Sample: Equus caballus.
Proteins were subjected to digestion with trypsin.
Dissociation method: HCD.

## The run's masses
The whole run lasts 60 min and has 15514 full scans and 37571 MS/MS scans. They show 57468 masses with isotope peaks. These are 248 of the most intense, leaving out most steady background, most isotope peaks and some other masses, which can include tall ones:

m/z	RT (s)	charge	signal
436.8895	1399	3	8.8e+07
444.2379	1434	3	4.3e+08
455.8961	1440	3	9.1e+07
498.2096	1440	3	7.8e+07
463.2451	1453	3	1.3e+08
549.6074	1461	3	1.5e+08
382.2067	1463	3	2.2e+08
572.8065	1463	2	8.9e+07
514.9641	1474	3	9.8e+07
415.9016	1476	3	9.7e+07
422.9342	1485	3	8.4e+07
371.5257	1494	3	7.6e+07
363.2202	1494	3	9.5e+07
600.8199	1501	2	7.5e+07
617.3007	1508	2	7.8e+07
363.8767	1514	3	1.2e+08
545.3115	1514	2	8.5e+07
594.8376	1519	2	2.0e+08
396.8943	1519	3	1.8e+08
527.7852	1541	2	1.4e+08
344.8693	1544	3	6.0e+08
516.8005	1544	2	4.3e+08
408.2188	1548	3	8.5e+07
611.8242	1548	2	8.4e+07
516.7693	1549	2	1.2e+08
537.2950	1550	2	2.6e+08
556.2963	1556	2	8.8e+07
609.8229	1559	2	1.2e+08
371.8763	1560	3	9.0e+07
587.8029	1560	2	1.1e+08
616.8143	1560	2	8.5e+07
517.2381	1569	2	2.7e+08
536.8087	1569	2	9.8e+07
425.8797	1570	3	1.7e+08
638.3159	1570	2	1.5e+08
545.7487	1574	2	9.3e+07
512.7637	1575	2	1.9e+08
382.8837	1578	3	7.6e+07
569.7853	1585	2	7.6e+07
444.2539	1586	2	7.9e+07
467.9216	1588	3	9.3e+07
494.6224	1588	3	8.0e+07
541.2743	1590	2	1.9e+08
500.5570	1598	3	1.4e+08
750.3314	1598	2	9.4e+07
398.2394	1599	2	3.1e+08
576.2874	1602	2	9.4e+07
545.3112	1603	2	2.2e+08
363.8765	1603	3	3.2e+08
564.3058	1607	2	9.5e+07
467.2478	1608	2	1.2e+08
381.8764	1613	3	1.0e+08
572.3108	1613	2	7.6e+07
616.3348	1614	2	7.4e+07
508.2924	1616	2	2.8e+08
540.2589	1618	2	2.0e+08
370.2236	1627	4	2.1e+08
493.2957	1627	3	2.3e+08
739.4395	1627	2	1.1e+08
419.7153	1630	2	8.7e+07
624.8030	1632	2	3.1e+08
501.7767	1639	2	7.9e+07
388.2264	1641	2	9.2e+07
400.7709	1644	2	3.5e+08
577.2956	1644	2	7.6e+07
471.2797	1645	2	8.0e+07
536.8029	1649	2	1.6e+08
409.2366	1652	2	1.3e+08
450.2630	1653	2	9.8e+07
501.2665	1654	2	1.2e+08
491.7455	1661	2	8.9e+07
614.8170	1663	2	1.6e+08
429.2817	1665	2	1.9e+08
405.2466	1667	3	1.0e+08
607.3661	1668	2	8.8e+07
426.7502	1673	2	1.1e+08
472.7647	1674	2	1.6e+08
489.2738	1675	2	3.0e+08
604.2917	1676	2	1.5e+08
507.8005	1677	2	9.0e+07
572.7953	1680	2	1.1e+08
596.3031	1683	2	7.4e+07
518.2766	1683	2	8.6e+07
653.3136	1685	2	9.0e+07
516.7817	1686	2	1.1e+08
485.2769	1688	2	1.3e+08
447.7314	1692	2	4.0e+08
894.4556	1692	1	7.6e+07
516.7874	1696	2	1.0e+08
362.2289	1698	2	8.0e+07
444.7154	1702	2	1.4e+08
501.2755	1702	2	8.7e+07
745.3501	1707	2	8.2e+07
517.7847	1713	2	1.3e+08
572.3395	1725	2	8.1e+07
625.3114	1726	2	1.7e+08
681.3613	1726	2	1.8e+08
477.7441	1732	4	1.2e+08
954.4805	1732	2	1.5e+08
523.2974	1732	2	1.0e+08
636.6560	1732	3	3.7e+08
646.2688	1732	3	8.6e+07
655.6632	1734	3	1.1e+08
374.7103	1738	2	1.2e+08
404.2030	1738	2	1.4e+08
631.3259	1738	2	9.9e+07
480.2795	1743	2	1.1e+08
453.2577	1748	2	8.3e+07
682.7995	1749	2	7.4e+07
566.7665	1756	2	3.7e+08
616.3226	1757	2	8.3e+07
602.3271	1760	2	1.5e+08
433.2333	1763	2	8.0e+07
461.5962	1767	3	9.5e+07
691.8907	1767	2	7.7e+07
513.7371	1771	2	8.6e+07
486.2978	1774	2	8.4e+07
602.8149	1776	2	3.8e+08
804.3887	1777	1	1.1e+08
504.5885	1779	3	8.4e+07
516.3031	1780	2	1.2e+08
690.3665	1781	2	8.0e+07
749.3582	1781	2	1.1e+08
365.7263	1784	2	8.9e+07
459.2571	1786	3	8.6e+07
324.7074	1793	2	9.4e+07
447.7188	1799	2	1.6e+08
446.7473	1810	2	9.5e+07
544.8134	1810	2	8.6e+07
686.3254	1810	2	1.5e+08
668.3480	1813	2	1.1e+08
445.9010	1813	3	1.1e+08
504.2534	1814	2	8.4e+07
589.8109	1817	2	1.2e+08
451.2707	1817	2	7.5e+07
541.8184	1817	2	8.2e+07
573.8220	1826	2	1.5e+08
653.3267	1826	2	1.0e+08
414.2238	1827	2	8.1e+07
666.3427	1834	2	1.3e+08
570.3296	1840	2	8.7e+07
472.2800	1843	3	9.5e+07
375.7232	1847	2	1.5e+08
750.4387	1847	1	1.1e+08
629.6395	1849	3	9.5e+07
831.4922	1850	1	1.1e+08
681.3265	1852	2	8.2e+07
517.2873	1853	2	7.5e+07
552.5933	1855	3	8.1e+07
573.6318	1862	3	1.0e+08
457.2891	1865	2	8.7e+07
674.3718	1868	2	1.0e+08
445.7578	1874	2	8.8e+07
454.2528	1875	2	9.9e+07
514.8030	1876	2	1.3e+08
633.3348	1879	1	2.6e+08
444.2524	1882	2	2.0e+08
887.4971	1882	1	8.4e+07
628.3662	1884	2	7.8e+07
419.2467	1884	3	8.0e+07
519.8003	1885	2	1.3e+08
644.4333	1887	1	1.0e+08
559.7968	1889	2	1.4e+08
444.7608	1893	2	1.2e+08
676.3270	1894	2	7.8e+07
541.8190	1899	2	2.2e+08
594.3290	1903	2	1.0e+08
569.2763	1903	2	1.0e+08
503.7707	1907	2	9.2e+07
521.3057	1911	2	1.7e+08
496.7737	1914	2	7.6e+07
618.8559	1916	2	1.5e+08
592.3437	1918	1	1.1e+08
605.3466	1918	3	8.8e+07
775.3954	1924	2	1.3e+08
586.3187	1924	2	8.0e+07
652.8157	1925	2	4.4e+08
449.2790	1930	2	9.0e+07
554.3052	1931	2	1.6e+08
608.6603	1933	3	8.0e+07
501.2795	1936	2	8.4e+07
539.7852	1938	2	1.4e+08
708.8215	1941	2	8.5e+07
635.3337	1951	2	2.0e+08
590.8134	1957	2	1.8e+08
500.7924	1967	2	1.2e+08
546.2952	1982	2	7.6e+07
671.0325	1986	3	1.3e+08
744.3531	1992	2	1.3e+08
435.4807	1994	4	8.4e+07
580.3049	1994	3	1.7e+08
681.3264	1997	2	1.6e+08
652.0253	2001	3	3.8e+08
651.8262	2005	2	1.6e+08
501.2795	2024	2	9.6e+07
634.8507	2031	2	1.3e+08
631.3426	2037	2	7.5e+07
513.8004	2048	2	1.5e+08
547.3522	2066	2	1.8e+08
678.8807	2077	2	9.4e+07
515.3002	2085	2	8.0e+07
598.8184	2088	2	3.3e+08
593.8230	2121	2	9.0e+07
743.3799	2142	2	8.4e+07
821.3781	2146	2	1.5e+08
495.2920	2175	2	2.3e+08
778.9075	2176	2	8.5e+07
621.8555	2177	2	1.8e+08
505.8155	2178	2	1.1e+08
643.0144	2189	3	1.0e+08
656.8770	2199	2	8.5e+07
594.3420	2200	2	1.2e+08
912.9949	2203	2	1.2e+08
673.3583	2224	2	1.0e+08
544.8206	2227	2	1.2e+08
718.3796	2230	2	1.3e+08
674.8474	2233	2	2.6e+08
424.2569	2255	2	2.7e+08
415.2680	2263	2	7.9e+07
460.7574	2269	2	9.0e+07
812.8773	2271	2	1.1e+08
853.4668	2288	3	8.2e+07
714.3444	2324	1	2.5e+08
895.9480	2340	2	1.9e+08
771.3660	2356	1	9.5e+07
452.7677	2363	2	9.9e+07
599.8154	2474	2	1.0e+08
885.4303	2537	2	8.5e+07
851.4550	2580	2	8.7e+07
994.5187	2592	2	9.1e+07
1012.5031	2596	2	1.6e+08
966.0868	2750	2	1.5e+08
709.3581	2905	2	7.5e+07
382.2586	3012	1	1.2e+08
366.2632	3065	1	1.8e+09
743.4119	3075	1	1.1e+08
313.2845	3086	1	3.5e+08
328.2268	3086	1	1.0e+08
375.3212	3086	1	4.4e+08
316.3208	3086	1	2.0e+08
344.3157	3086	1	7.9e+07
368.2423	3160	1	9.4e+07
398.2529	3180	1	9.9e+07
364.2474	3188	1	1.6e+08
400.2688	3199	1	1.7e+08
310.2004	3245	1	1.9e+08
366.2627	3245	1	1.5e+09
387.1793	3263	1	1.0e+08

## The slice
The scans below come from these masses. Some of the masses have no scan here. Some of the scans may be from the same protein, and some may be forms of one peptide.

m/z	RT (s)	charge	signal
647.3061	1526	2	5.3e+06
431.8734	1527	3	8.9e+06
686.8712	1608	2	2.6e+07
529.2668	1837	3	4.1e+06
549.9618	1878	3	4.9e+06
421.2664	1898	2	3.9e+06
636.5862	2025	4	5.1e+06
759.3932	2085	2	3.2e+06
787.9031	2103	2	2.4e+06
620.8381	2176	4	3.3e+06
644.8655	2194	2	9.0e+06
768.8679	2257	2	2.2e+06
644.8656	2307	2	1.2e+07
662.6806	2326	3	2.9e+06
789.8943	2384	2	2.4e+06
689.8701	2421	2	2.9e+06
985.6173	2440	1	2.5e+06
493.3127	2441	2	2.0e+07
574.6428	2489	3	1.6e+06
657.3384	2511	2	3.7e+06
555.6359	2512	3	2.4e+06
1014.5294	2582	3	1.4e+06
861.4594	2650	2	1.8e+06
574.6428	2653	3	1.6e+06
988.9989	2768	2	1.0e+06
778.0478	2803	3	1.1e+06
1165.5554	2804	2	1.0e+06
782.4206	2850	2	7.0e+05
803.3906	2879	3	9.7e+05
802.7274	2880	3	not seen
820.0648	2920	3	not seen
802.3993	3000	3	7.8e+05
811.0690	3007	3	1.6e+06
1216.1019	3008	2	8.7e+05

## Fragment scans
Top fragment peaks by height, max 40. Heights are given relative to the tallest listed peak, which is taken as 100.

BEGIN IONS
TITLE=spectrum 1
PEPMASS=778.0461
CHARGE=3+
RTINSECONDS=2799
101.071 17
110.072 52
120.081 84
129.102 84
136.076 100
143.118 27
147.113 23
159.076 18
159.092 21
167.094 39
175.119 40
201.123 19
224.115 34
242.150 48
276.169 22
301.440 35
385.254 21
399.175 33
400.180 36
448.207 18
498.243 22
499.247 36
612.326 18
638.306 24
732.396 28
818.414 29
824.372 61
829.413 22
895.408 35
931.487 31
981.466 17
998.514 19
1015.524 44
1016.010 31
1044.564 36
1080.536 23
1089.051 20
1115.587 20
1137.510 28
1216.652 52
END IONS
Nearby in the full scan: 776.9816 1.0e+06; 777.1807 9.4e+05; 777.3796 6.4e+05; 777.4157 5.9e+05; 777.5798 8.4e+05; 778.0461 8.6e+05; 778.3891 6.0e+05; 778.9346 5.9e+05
Ranking: {"QQLDYGIYVINQAGEAMFNR picked at isotope +2": 0.90}
Interpreted peaks: 101.071 -> a1; 120.081 -> imm F; 136.076 -> imm Y; 175.119 -> y1; 448.207 -> y8(2+); 638.306 -> y5; 824.372 -> y7; 895.408 -> y8; 981.466 -> b8; 1080.536 -> b9; 1137.510 -> y10

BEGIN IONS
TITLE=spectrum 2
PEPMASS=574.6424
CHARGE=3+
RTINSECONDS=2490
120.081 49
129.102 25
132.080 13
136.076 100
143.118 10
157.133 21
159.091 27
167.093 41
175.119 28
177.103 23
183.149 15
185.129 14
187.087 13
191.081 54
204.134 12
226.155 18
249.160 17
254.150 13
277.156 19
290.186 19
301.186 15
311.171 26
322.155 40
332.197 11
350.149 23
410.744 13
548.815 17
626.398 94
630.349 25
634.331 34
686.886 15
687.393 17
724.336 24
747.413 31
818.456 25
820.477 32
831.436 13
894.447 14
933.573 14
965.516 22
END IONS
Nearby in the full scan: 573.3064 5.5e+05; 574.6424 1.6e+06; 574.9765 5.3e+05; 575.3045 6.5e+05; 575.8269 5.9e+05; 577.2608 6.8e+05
Ranking: {"YWLYYLH(cam)PILQR": 0.90}
Interpreted peaks: 136.076 -> imm Y; 159.091 -> imm W; 175.119 -> y1; 249.160 -> int. LY-CO; 277.156 -> int. LY; 322.155 -> a2; 350.149 -> b2; 410.744 -> y6(2+); 548.815 -> y8(2+); 626.398 -> y5; 630.349 -> y9(2+); 686.886 -> y10(2+); 687.393 -> y10(2+) M+1; 820.477 -> y6; 933.573 -> y7

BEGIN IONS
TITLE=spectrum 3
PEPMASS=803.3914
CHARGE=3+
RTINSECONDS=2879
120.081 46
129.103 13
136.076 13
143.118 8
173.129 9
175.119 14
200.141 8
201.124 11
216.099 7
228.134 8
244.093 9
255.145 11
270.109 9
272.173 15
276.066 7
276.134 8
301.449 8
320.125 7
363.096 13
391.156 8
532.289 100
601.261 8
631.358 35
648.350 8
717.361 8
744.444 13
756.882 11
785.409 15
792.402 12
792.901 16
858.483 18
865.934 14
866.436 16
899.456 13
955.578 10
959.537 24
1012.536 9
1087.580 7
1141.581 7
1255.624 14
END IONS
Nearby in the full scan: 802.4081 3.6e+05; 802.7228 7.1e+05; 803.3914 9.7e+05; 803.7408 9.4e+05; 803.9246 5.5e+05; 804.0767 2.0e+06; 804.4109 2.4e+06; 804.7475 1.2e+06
Ranking: {"LSSC(cam)DLFASAVNELNHC(cam)LSLR picked at isotope +2": 0.99}
Interpreted peaks: 120.081 -> imm F; 173.129 -> a2; 175.119 -> y1; 201.124 -> b2; 363.096 -> int. SC(cam)D; 648.350 -> y5; 756.882 -> y13(2+); 785.409 -> y6; 792.402 -> y14(2+); 792.901 -> y14(2+) M+1; 865.934 -> y15(2+); 866.436 -> y15(2+) M+1; 899.456 -> y7; 1012.536 -> y8; 1141.581 -> y9; 1255.624 -> y10

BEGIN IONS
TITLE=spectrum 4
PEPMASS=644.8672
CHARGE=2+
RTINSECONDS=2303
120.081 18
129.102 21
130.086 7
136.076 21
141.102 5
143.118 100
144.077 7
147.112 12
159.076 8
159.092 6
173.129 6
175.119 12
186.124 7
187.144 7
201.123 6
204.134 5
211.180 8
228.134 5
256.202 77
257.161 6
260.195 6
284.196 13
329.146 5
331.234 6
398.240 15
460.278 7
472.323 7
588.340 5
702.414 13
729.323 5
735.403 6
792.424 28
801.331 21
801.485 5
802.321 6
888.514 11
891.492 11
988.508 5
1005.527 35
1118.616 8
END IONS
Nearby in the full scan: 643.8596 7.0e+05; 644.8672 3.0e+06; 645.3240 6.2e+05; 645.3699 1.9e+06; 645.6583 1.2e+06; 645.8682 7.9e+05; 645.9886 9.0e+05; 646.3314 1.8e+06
Ranking: {"(cam)-LLNVGFQEALK": 0.85}
Interpreted peaks: 120.081 -> imm F; 129.102 -> y1-H2O; 130.086 -> y1-NH3; 143.118 -> a1; 147.112 -> y1; 228.134 -> int. LN; 256.202 -> a2; 260.195 -> y2; 284.196 -> b2; 329.146 -> int. QEA; 331.234 -> y3; 398.240 -> b3; 460.278 -> y4; 588.340 -> y5; 735.403 -> y6; 792.424 -> y7; 891.492 -> y8; 988.508 -> y9-NH3; 1005.527 -> y9; 1118.616 -> y10

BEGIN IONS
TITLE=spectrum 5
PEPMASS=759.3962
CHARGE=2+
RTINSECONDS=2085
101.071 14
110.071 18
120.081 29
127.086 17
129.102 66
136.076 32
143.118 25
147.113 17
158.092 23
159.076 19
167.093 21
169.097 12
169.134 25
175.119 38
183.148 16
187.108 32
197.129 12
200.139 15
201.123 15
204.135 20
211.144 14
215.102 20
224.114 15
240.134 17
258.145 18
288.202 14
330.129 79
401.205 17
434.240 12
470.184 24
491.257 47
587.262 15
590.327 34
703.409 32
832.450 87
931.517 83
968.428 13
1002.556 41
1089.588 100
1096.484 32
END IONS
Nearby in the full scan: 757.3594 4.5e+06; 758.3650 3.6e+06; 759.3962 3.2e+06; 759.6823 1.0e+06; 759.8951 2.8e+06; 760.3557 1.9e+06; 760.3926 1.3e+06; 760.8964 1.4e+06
Ranking: {"VDDVSAVEIVGGTTR": 0.99}
Interpreted peaks: 158.092 -> y1-NH3; 159.076 -> int. SA; 175.119 -> y1; 187.108 -> a2; 215.102 -> b2; 240.134 -> int. VSA-H2O; 258.145 -> int. VSA; 330.129 -> b3; 434.240 -> y4; 491.257 -> y5; 587.262 -> b6; 590.327 -> y6; 703.409 -> y7; 832.450 -> y8; 931.517 -> y9; 1002.556 -> y10; 1089.588 -> y11

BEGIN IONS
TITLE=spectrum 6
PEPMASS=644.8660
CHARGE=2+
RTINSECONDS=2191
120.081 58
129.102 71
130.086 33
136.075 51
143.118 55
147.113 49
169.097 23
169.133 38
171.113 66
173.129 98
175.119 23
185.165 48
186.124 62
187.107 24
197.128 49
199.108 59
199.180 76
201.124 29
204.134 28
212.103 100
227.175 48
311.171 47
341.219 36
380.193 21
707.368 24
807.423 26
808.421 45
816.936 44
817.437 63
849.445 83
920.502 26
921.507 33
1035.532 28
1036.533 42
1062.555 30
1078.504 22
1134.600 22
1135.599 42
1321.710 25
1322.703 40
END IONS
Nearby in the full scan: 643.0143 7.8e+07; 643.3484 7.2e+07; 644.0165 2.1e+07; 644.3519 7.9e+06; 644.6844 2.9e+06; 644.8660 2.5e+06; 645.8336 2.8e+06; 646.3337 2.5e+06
Ranking: {"LLNVGFQE(cam)ALK": 0.35}
Interpreted peaks: 120.081 -> imm F; 129.102 -> y1-H2O; 130.086 -> y1-NH3; 147.113 -> y1; 199.180 -> a2; 227.175 -> b2; 341.219 -> b3; 849.445 -> y7; 1062.555 -> y9

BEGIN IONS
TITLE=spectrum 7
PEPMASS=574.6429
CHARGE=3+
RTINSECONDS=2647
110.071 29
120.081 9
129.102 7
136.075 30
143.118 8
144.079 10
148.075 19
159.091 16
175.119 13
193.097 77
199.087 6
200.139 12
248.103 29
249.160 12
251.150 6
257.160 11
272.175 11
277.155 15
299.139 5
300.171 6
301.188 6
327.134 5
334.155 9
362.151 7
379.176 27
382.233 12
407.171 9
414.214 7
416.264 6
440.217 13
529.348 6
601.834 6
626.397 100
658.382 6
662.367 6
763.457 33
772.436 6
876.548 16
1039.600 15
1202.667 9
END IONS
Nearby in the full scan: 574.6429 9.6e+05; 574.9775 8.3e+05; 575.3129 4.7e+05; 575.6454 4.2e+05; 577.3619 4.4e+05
Ranking: {"(cam)-YWLYYLHPILQR": 0.70}
Interpreted peaks: 110.071 -> imm H; 136.075 -> imm Y; 159.091 -> imm W; 175.119 -> y1; 193.097 -> a1; 249.160 -> int. LY-CO; 251.150 -> int. LH; 272.175 -> int. WL-CO; 277.155 -> int. LY; 299.139 -> int. YY-CO; 300.171 -> int. WL; 327.134 -> int. YY; 379.176 -> a2; 382.233 -> y6(2+); 407.171 -> b2; 414.214 -> int. YLH; 416.264 -> y3; 440.217 -> int. LYY; 529.348 -> y4; 601.834 -> y9(2+); 626.397 -> y5; 658.382 -> y10(2+); 763.457 -> y6; 876.548 -> y7; 1039.600 -> y8; 1202.667 -> y9

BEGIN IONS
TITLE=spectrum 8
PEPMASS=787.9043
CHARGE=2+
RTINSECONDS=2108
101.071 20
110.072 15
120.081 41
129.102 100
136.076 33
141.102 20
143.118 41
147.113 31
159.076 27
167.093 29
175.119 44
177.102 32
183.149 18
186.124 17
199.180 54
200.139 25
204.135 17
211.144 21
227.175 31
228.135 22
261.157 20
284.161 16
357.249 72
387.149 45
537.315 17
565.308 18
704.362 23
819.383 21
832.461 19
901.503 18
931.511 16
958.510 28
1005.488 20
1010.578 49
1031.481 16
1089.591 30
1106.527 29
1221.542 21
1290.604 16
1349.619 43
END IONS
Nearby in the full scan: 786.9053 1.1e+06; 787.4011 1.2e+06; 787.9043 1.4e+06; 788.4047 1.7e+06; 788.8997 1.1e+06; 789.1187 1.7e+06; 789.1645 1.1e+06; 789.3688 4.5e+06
Ranking: {"(cam)-VDDVSAVEIVGGTTR": 0.20, "VD(cam)DVSAVEIVGGTTR": 0.10, "VDD(cam)VSAVEIVGGTTR": 0.10}
The fragments leave the site open.
Interpreted peaks for the leading candidate: 129.102 -> a1; 175.119 -> y1; 387.149 -> b3; 832.461 -> y8; 931.511 -> y9; 1089.591 -> y11

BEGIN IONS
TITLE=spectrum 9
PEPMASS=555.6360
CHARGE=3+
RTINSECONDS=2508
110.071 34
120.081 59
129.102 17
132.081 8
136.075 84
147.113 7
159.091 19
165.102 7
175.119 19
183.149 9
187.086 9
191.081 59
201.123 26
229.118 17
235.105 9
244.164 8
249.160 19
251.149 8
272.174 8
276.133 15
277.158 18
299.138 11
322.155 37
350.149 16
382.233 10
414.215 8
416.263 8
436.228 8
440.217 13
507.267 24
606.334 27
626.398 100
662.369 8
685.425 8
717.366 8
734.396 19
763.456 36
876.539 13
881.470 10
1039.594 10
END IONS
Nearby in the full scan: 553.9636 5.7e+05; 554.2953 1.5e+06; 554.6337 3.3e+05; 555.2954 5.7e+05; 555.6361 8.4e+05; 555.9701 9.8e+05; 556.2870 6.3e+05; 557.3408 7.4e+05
Compared with scan 2, the neutral mass is about 57.02 Da lighter. The peaks in common include scan 2's b2, y1 and y5. Moved by the same mass, divided by the ion's charge: that scan's y6 to 763.456, y6(2+) to 382.233, y7 to 876.539.
Ranking: {"YWLYYLHPILQR": 0.99}
Interpreted peaks: 110.071 -> imm H; 136.075 -> imm Y; 159.091 -> imm W; 175.119 -> y1; 251.149 -> int. LH; 322.155 -> a2; 350.149 -> b2; 382.233 -> y6(2+); 414.215 -> int. YLH; 416.263 -> y3; 440.217 -> int. LYY; 626.398 -> y5; 763.456 -> y6; 876.539 -> y7; 1039.594 -> y8

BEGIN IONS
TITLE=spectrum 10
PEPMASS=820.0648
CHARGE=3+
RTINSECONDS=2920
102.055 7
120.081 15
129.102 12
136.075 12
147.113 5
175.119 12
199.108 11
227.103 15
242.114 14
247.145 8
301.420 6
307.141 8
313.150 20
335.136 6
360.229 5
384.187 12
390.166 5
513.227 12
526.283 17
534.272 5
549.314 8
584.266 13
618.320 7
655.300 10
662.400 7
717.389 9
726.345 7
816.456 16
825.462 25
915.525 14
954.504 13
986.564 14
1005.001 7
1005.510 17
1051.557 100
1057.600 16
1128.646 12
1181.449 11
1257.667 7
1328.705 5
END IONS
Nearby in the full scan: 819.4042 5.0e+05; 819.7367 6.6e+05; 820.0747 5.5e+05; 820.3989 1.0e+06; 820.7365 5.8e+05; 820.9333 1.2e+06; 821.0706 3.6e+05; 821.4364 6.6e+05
Ranking: none found

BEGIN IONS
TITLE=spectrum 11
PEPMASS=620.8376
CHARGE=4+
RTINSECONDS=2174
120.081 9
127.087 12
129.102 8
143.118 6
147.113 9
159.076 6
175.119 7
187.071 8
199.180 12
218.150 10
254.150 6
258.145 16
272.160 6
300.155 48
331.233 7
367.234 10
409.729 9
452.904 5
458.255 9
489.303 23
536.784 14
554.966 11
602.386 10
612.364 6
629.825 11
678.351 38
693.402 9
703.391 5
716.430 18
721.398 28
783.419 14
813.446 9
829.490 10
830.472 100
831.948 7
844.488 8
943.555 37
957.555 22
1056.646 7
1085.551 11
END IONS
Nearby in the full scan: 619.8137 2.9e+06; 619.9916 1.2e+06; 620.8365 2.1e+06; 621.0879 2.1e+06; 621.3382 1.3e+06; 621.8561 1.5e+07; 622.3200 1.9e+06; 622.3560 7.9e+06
Ranking: {"ELRPPGAPPPLPWGASFQPRPGR": 0.90}
Interpreted peaks: 120.081 -> imm F; 175.119 -> y1; 409.729 -> b8(2+); 458.255 -> b9(2+); 536.784 -> y10(2+); 554.966 -> y15(3+); 629.825 -> y11(2+); 678.351 -> y12(2+); 693.402 -> a7; 703.391 -> b7-H2O; 721.398 -> b7; 783.419 -> y14(2+); 831.948 -> y15(2+)

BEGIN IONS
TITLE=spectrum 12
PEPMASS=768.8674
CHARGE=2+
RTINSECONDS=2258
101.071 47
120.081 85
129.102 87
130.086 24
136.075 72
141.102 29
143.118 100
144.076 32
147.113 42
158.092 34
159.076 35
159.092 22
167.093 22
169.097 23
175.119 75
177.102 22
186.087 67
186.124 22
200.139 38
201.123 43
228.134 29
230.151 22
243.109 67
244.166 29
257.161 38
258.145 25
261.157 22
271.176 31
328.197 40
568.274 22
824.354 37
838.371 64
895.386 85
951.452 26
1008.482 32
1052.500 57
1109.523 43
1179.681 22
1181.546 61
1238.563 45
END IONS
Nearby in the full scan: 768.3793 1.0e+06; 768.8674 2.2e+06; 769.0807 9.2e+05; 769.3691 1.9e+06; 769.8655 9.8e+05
Ranking: {"(cam)-AGGIETIANEFSDR": 0.40, "AGGIETIANEFSD(cam)R": 0.10, "AGGIETIANE(cam)FSDR": 0.10}
The fragments leave the site open.
Interpreted peaks for the leading candidate: 101.071 -> a1; 120.081 -> imm F; 158.092 -> a2; 175.119 -> y1; 186.087 -> b2; 228.134 -> int. GGI; 243.109 -> b3; 568.274 -> b6-H2O; 838.371 -> y7; 951.452 -> y8; 1052.500 -> y9; 1181.546 -> y10

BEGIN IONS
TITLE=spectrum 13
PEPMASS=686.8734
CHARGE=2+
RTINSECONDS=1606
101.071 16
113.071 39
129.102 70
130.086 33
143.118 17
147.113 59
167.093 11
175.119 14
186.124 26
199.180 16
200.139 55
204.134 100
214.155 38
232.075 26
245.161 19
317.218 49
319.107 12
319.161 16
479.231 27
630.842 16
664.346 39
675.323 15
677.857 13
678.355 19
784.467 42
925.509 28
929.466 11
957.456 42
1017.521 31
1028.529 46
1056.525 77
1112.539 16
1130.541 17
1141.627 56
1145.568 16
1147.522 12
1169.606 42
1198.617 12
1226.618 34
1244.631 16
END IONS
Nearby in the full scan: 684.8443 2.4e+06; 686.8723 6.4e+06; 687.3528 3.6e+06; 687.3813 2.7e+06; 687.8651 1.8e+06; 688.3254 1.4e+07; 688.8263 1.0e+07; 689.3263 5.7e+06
Ranking: {"(carb)-GMSLSRPNAVIGK": 0.75}
Interpreted peaks: 129.102 -> y1-H2O; 130.086 -> y1-NH3; 147.113 -> y1; 186.124 -> y2-H2O; 204.134 -> y2; 232.075 -> b2; 317.218 -> y3; 319.107 -> b3; 479.231 -> b9(2+); 675.323 -> b6; 678.355 -> p-NH3(2+); 929.466 -> a9; 957.456 -> b9; 1028.529 -> a10; 1056.525 -> b10; 1169.606 -> b11

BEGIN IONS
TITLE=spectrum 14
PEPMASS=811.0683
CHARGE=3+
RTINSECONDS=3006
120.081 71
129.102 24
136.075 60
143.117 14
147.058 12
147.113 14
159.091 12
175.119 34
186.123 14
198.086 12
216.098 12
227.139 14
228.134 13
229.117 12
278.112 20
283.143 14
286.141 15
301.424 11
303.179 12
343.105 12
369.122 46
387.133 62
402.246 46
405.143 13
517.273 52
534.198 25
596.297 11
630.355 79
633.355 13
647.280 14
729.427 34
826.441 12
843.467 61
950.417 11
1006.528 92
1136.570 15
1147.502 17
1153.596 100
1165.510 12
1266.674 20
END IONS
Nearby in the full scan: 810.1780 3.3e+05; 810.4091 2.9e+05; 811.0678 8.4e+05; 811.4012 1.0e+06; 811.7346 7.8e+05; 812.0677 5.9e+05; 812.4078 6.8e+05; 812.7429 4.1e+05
Ranking: {"(carb)-ETMFLDGLNTLFYNVLDVQR": 0.30}
Interpreted peaks: 120.081 -> imm F; 136.075 -> imm Y; 175.119 -> y1; 198.086 -> int. NT-H2O; 216.098 -> int. NT; 228.134 -> int. LN; 229.117 -> int. LD; 278.112 -> int. YN; 286.141 -> int. LDG; 303.179 -> y2; 387.133 -> b3-H2O; 402.246 -> y3; 405.143 -> b3; 517.273 -> y4; 534.198 -> b4-H2O; 630.355 -> y5; 647.280 -> b5-H2O; 729.427 -> y6; 826.441 -> y14(2+); 843.467 -> y7; 950.417 -> b8; 1006.528 -> y8; 1136.570 -> y9-NH3; 1147.502 -> b10-H2O; 1153.596 -> y9; 1165.510 -> b10; 1266.674 -> y10

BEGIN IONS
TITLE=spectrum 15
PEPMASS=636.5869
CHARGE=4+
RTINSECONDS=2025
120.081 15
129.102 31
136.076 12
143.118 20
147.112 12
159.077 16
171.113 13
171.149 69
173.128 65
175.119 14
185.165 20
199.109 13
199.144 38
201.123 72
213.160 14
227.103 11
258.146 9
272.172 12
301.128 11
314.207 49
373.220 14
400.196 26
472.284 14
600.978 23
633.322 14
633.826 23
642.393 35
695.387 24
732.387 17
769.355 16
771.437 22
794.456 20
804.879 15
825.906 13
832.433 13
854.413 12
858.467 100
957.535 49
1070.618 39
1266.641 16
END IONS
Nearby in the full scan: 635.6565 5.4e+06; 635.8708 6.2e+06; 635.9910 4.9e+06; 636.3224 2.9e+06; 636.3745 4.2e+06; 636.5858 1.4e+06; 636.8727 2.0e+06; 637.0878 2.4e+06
Ranking: {"YHVPVVVVPEGTPSDTHEQAILR": 0.90}
Interpreted peaks: 136.076 -> imm Y; 175.119 -> y1; 301.128 -> b2; 400.196 -> b3; 633.826 -> y11(2+); 695.387 -> b6; 794.456 -> b7; 825.906 -> y15(2+); 1266.641 -> y11
Likely co-fragmented peptide: TVLVSEGIVTPR (2+, m/z 635.87): 201.123 -> b2; 272.172 -> y2; 314.207 -> b3; 373.220 -> y3; 472.284 -> y4; 642.393 -> y6; 771.437 -> y7; 858.467 -> y8; 957.535 -> y9; 1070.618 -> y10

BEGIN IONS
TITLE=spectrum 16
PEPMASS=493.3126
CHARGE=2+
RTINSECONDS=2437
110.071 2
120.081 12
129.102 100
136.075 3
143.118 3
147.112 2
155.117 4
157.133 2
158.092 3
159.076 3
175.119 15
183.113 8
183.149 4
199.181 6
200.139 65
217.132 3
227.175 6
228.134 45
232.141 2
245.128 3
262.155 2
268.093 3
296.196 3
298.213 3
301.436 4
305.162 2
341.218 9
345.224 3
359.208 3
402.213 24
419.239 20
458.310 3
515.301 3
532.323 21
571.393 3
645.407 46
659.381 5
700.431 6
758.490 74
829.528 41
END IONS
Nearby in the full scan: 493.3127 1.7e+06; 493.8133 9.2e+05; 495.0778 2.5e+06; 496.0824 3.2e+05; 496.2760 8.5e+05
Ranking: {"(cam)-VAIIIPFR": 0.85}
Interpreted peaks: 120.081 -> imm F; 129.102 -> a1; 158.092 -> y1-NH3; 175.119 -> y1; 199.181 -> int. II-CO; 200.139 -> a2; 217.132 -> int. PF-CO; 227.175 -> int. II; 228.134 -> b2; 245.128 -> int. PF; 298.213 -> int. AII; 305.162 -> y2-NH3; 341.218 -> b3; 402.213 -> y3-NH3; 419.239 -> y3; 515.301 -> y4-NH3; 532.323 -> y4; 645.407 -> y5; 758.490 -> y6; 829.528 -> y7

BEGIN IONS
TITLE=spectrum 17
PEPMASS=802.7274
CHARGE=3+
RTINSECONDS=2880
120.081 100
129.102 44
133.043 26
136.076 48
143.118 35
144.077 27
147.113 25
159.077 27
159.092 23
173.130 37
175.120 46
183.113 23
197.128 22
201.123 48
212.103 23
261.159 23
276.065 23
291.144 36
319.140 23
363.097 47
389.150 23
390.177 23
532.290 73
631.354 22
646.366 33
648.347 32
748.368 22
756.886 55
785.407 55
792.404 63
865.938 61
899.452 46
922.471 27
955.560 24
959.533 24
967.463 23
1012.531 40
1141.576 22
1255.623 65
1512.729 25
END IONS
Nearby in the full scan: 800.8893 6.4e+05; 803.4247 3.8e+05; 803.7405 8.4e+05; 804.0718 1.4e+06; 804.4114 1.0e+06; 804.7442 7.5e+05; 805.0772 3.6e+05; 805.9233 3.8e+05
Ranking: {"LSSC(cam)DLFASAVNELNHC(cam)LSLR": 0.90}
Interpreted peaks: 120.081 -> imm F; 133.043 -> imm C(cam); 159.077 -> int. AS; 173.130 -> a2; 175.120 -> y1; 183.113 -> b2-H2O; 201.123 -> b2; 261.159 -> int. LF; 276.065 -> int. C(cam)D; 363.097 -> int. SC(cam)D; 389.150 -> int. C(cam)DL; 648.347 -> y5; 748.368 -> y13-NH3(2+); 756.886 -> y13(2+); 785.407 -> y6; 792.404 -> y14(2+); 865.938 -> y15(2+); 899.452 -> y7; 922.471 -> y16(2+); 1012.531 -> y8; 1141.576 -> y9; 1255.623 -> y10; 1512.729 -> y13

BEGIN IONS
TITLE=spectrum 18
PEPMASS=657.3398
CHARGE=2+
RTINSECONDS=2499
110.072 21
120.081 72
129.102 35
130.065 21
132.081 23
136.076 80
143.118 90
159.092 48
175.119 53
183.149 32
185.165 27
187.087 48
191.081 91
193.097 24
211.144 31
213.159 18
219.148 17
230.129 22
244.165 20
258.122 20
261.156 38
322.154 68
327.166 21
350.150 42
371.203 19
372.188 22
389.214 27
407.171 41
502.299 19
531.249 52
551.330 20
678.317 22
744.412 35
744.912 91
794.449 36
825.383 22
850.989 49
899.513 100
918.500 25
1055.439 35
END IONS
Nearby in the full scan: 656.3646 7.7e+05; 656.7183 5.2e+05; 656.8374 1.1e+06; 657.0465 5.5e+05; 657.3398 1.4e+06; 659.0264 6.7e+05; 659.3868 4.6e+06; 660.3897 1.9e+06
Ranking: unknown

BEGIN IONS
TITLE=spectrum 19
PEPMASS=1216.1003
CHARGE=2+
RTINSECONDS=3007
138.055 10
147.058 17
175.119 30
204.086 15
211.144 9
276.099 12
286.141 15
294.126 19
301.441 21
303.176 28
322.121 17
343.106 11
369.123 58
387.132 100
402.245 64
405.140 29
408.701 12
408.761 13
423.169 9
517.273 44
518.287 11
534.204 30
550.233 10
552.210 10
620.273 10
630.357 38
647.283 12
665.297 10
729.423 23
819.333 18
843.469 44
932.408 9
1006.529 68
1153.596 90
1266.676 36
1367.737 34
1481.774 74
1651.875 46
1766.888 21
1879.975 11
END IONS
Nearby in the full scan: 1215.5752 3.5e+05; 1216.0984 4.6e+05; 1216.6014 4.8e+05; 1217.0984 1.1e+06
Ranking: {"(carb)-ETMFLDGLNTLFYNVLDVQR": 0.45}
Interpreted peaks: 175.119 -> y1; 286.141 -> int. LDG; 303.176 -> y2; 387.132 -> b3-H2O; 402.245 -> y3; 405.140 -> b3; 517.273 -> y4; 534.204 -> b4-H2O; 552.210 -> b4; 630.357 -> y5; 647.283 -> b5-H2O; 665.297 -> b5; 729.423 -> y6; 819.333 -> b7-H2O; 843.469 -> y7; 932.408 -> b8-H2O; 1006.529 -> y8; 1153.596 -> y9; 1266.676 -> y10; 1367.737 -> y11; 1481.774 -> y12; 1651.875 -> y14; 1766.888 -> y15; 1879.975 -> y16

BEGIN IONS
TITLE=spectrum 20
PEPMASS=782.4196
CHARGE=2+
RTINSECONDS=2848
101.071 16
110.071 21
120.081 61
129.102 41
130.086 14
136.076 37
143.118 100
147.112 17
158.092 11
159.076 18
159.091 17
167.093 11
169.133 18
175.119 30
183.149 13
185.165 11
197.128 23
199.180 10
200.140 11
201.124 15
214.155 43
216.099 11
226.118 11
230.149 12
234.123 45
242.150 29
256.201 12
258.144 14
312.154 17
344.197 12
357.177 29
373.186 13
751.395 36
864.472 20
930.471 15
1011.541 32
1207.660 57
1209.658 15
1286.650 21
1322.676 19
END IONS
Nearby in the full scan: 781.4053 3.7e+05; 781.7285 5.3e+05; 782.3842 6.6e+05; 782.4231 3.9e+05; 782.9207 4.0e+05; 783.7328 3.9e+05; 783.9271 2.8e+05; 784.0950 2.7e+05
Ranking: {"(cam)-LADPVFIGFC(cam)VLR": 0.65}
Interpreted peaks: 120.081 -> imm F; 143.118 -> a1; 158.092 -> y1-NH3; 169.133 -> int. PV-CO; 175.119 -> y1; 197.128 -> int. PV; 214.155 -> a2; 242.150 -> b2; 312.154 -> int. DPV; 344.197 -> int. PVF; 357.177 -> b3; 751.395 -> y6; 864.472 -> y7; 1011.541 -> y8; 1207.660 -> y10; 1322.676 -> y11

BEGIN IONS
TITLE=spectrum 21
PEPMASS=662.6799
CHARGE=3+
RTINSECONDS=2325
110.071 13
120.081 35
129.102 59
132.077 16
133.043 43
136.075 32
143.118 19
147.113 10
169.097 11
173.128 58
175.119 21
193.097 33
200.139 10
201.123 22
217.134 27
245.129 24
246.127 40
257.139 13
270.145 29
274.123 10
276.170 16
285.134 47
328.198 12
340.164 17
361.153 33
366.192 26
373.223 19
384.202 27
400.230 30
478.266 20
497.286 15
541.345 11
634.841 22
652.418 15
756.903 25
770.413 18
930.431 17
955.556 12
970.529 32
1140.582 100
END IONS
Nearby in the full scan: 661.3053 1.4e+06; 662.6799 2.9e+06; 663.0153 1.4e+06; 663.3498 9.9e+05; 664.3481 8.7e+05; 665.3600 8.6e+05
Ranking: {"SLC(cam)IPFKPLC(cam)ELQPGAR": 0.99}
Interpreted peaks: 120.081 -> imm F; 133.043 -> imm C(cam); 173.128 -> a2; 175.119 -> y1; 201.123 -> b2; 361.153 -> b3; 373.223 -> int. PFK; 400.230 -> y4; 634.841 -> y11(2+); 756.903 -> y13(2+); 770.413 -> y7; 1140.582 -> y10

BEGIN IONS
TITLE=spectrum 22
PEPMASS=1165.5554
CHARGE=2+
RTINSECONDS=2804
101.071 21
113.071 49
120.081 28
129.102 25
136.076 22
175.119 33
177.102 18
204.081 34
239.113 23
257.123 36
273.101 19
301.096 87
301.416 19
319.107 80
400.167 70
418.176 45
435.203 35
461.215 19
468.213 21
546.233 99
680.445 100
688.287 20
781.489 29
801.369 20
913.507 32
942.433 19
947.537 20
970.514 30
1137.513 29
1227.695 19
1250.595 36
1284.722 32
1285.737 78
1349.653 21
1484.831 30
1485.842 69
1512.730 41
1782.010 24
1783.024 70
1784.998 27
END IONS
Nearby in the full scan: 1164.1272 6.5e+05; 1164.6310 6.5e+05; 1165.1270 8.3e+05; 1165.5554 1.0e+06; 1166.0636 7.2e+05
Ranking: {"QQLDYGIYVINQAGEAMFNR": 0.90}
Interpreted peaks: 101.071 -> a1; 120.081 -> imm F; 136.076 -> imm Y; 175.119 -> y1; 239.113 -> b2-H2O; 257.123 -> b2; 468.213 -> b4-NH3; 688.287 -> b6-NH3; 801.369 -> b7-NH3; 1137.513 -> y10; 1250.595 -> y11; 1349.653 -> y12; 1512.730 -> y13

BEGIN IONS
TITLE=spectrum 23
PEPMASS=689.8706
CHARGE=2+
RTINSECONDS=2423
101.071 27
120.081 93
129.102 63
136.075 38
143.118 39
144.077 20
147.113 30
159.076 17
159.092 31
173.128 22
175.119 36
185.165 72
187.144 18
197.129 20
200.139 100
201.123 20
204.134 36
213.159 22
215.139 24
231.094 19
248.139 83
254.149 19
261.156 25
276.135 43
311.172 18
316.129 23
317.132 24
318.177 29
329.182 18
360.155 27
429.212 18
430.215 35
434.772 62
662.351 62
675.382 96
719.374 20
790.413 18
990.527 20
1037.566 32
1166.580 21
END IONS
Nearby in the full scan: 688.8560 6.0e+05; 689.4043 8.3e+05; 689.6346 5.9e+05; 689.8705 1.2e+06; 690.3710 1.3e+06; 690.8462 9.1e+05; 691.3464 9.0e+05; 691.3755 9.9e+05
Ranking: unassigned

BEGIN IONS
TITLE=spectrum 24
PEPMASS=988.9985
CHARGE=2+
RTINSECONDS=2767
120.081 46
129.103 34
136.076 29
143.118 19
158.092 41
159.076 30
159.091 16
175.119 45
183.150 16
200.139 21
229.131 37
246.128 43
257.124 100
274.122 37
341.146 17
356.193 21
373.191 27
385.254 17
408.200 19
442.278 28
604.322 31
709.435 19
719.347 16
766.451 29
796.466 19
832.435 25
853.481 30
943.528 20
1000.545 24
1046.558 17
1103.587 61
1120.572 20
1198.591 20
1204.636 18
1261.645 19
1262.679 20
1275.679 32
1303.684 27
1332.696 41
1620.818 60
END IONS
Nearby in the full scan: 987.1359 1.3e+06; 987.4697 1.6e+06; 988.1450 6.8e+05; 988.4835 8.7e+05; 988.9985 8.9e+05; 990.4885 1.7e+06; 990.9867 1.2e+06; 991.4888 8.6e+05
Ranking: {"LSSQEESIGTLLDGIVC(cam)R": 0.90}
Interpreted peaks: 158.092 -> y1-NH3; 175.119 -> y1; 373.191 -> int. IVC(cam); 604.322 -> y5; 719.347 -> y6; 832.435 -> y7; 1046.558 -> y9; 1103.587 -> y10; 1303.684 -> y12

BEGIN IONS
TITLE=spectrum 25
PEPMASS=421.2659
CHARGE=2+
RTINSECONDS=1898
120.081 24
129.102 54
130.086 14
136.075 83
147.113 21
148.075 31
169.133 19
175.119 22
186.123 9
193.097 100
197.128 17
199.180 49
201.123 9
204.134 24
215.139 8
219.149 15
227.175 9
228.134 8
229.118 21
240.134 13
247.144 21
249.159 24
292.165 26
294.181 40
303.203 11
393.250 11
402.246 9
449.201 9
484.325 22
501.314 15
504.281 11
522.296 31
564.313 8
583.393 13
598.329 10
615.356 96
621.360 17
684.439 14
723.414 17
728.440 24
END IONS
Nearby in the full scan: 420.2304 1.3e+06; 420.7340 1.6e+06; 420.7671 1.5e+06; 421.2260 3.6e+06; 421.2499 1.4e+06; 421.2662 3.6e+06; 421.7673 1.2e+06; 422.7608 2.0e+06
Ranking: {"LLNVNIR": 0.98}
Interpreted peaks: 175.119 -> y1; 199.180 -> a2; 227.175 -> b2; 402.246 -> y3; 501.314 -> y4; 598.329 -> y5-NH3; 615.356 -> y5; 728.440 -> y6

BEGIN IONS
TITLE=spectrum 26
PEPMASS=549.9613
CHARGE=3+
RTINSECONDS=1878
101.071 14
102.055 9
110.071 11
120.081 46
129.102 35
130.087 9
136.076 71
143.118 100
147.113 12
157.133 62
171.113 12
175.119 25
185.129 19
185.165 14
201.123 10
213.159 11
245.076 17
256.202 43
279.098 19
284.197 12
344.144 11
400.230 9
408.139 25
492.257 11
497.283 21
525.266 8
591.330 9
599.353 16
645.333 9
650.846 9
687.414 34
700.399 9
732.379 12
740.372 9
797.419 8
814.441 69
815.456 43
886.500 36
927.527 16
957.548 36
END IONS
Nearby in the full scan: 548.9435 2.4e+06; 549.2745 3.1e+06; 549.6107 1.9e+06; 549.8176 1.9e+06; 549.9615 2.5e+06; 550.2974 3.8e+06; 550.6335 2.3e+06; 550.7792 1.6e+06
Ranking: {"ALYDEVAAQGEVVRK": 0.90}
Interpreted peaks: 101.071 -> imm Q; 102.055 -> imm E; 129.102 -> y1-H2O; 130.087 -> y1-NH3; 136.076 -> imm Y; 147.113 -> y1; 157.133 -> a2; 185.129 -> b2; 344.144 -> int. DEV; 408.139 -> int. YDE; 650.846 -> y12(2+); 687.414 -> y6; 732.379 -> y13(2+); 957.548 -> y9

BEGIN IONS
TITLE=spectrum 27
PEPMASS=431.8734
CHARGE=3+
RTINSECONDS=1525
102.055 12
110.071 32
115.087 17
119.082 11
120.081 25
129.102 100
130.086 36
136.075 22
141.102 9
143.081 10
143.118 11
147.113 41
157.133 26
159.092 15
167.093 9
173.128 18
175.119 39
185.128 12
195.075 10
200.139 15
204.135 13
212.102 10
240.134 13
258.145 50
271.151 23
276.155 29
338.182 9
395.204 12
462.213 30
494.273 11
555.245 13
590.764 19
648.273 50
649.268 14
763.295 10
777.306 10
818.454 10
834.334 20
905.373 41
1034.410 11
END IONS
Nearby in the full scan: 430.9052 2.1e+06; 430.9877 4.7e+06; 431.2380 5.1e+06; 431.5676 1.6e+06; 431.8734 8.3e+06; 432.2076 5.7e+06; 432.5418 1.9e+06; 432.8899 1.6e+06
Ranking: {"IAADFRDNDEK": 0.99}
Interpreted peaks: 102.055 -> imm E; 120.081 -> imm F; 129.102 -> y1-H2O; 130.086 -> y1-NH3; 147.113 -> y1; 157.133 -> a2; 185.128 -> b2; 258.145 -> y2-H2O; 276.155 -> y2; 462.213 -> y7(2+); 555.245 -> y9(2+); 590.764 -> y10(2+)

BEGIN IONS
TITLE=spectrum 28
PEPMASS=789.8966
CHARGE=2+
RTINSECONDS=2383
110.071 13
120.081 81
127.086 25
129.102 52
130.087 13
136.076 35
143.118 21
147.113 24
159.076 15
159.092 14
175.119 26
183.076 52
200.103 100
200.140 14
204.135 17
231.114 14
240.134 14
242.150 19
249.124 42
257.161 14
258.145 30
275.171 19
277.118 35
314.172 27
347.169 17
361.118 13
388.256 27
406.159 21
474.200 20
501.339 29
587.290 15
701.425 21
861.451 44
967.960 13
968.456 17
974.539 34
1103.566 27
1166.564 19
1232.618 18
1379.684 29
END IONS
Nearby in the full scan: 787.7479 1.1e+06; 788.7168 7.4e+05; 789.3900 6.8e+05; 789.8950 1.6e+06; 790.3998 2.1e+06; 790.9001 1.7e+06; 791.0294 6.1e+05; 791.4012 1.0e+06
Ranking: {"AQFEELC(cam)AELLQK": 0.99}
Interpreted peaks: 120.081 -> imm F; 129.102 -> y1-H2O; 130.087 -> y1-NH3; 147.113 -> y1; 183.076 -> b2-NH3; 200.103 -> b2; 242.150 -> int. LQ; 249.124 -> int. FE-CO; 257.161 -> y2-H2O; 258.145 -> y2-NH3; 275.171 -> y2; 277.118 -> int. FE; 314.172 -> int. AEL; 347.169 -> b3; 361.118 -> int. C(cam)AE; 388.256 -> y3; 406.159 -> int. FEE; 474.200 -> int. ELC(cam)A; 501.339 -> y4; 701.425 -> y6; 861.451 -> y7; 974.539 -> y8; 1103.566 -> y9; 1232.618 -> y10; 1379.684 -> y11

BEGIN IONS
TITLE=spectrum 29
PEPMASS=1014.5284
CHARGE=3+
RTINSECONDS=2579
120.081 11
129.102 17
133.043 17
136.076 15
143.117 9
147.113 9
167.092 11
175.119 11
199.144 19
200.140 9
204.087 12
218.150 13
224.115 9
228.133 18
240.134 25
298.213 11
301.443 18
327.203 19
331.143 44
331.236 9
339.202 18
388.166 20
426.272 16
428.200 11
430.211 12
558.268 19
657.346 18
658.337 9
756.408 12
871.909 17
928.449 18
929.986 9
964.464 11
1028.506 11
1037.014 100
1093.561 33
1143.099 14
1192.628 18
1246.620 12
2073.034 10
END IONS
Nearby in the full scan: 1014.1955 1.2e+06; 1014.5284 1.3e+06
Ranking: {"VAC(cam)VQVVVIPC(cam)GITNALSEEDRDALIAK picked at isotope +1": 0.90}
Interpreted peaks: 129.102 -> y1-H2O; 133.043 -> imm C(cam); 143.117 -> a2; 147.113 -> y1; 199.144 -> int. VV; 200.140 -> y2-H2O; 218.150 -> y2; 228.133 -> int. VQ; 298.213 -> int. VVV; 327.203 -> int. VQV; 331.143 -> b3; 331.236 -> y3; 388.166 -> int. C(cam)VQ; 426.272 -> int. VQVV; 430.211 -> b4; 558.268 -> b5; 657.346 -> b6; 756.408 -> b7; 1028.506 -> y19-NH3(2+); 1037.014 -> y19(2+); 1093.561 -> y20(2+); 1143.099 -> y21(2+); 1192.628 -> y22(2+); 1246.620 -> y11; 2073.034 -> y19

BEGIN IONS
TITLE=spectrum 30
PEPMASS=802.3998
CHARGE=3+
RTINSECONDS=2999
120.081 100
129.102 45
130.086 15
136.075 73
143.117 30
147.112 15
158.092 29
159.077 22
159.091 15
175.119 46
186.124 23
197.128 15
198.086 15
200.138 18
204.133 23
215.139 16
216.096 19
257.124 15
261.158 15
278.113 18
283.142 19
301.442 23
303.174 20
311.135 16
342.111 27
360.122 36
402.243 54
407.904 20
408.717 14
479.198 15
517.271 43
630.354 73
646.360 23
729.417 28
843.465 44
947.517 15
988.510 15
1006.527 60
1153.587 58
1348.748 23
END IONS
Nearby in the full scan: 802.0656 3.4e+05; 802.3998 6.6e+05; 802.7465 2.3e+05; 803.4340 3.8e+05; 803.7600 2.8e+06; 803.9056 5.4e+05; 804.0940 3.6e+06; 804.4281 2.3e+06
Ranking: {"ETM(ox)FLDGLNTLFYNVLDVQR picked at isotope +1": 0.90}
Interpreted peaks: 120.081 -> imm F; 136.075 -> imm Y; 158.092 -> y1-NH3; 175.119 -> y1; 197.128 -> int. TL-H2O; 198.086 -> int. NT-H2O; 215.139 -> int. TL; 216.096 -> int. NT; 261.158 -> int. FL; 278.113 -> int. YN; 283.142 -> int. FY-CO; 303.174 -> y2; 311.135 -> int. FY; 360.122 -> b3-H2O; 402.243 -> y3; 517.271 -> y4; 630.354 -> y5; 729.417 -> y6; 843.465 -> y7; 988.510 -> y8-H2O; 1006.527 -> y8; 1153.587 -> y9

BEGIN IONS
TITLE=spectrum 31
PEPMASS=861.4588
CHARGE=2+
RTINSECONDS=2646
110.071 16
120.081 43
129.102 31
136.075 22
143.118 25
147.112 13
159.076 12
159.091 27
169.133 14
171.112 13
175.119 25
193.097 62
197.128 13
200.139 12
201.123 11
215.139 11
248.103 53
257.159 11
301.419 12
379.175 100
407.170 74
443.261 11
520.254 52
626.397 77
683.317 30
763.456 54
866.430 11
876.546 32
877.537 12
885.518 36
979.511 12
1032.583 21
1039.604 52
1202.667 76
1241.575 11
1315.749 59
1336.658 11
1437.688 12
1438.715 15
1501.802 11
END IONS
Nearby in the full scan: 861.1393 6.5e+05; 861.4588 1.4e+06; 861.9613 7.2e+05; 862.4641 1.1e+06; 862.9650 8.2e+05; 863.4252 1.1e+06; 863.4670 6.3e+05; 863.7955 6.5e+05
Against scan 9, the neutral mass is about 57.02 Da heavier. Shared peaks include that scan's y1, y5, y6, y7 and y8. Shifted by that mass: scan 9's b2 to 407.170.
Ranking: {"(cam)-YWLYYLHPILQR": 0.70}
Interpreted peaks: 110.071 -> imm H; 136.075 -> imm Y; 159.091 -> imm W; 175.119 -> y1; 193.097 -> a1; 379.175 -> a2; 407.170 -> b2; 520.254 -> b3; 626.397 -> y5; 683.317 -> b4; 763.456 -> y6; 876.546 -> y7; 1039.604 -> y8; 1202.667 -> y9; 1315.749 -> y10

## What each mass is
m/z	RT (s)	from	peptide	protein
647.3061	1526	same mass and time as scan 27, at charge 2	IAADFRDNDEK	HSPH1
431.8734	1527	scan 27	IAADFRDNDEK	HSPH1
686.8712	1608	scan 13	(carb)-GMSLSRPNAVIGK (uncertain)	B4GALT1, if the peptide is right
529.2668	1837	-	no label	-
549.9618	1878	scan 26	ALYDEVAAQGEVVRK	EPRS1
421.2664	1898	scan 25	LLNVNIR	EPRS1
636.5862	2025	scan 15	YHVPVVVVPEGTPSDTHEQAILR	RPN2
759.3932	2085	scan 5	VDDVSAVEIVGGTTR	HSPH1
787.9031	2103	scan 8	(cam)-VDDVSAVEIVGGTTR (only a guess)	HSPH1, if the peptide is right
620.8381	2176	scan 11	ELRPPGAPPPLPWGASFQPRPGR	B4GALT1
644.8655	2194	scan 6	LLNVGFQE(cam)ALK (only a guess)	B4GALT1, if the peptide is right
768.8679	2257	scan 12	(cam)-AGGIETIANEFSDR (only a guess)	HSPH1, if the peptide is right
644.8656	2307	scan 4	(cam)-LLNVGFQEALK	B4GALT1
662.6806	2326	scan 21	SLC(cam)IPFKPLC(cam)ELQPGAR	EPRS1
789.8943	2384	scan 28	AQFEELC(cam)AELLQK	HSPH1
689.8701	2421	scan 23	no label	-
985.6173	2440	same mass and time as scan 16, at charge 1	(cam)-VAIIIPFR	B4GALT1
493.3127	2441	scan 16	(cam)-VAIIIPFR	B4GALT1
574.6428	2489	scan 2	YWLYYLH(cam)PILQR	B4GALT1
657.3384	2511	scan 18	no label	-
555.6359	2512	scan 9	YWLYYLHPILQR	B4GALT1
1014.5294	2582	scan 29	VAC(cam)VQVVVIPC(cam)GITNALSEEDRDALIAK picked at isotope +1	EPRS1
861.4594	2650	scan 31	(cam)-YWLYYLHPILQR (uncertain)	B4GALT1, if the peptide is right
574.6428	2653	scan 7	(cam)-YWLYYLHPILQR (uncertain)	B4GALT1, if the peptide is right
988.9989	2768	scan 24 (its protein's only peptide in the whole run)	LSSQEESIGTLLDGIVC(cam)R	EKC/KEOPS complex subunit TPRKB (A0A9L0TC47) (rests on one peptide)
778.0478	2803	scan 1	QQLDYGIYVINQAGEAMFNR picked at isotope +2	a variant or close relative of B4GALT1
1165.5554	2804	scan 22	QQLDYGIYVINQAGEAMFNR	a variant or close relative of B4GALT1
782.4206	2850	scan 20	(cam)-LADPVFIGFC(cam)VLR (uncertain)	UAP1L1, if the peptide is right
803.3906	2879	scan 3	LSSC(cam)DLFASAVNELNHC(cam)LSLR picked at isotope +2	EPRS1
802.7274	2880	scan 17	LSSC(cam)DLFASAVNELNHC(cam)LSLR	EPRS1
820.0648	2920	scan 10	no label	-
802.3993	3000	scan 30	ETM(ox)FLDGLNTLFYNVLDVQR picked at isotope +1	B4GALT1
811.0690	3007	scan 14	(carb)-ETMFLDGLNTLFYNVLDVQR (only a guess)	B4GALT1, if the peptide is right
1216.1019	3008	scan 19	(carb)-ETMFLDGLNTLFYNVLDVQR (only a guess)	B4GALT1, if the peptide is right

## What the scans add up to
- Scans 1, 2, 4, 9, 11, 16, 22 and 30: 6 peptides of Beta-1,4-galactosyltransferase (B4GALT1, A0A3Q2HJJ4) or of its close relatives. Scans 6, 7, 13, 14, 19 and 31 may belong here too.
- Scans 3, 17, 21, 25, 26 and 29: 5 peptides of Bifunctional glutamate/proline--tRNA ligase (EPRS1, A0A3Q2LSB2). These scans cover residues 89-109, 832-846, 1306-1333, 1341-1347 and 1485-1501 of its 1519 residues.
- Scans 5, 27 and 28: 3 peptides of Heat shock protein 105 kDa (HSPH1, A0A5F5PI06). These scans cover residues 314-326, 342-356 and 740-750 of its 869 residues. Scans 8 and 12 may belong here too.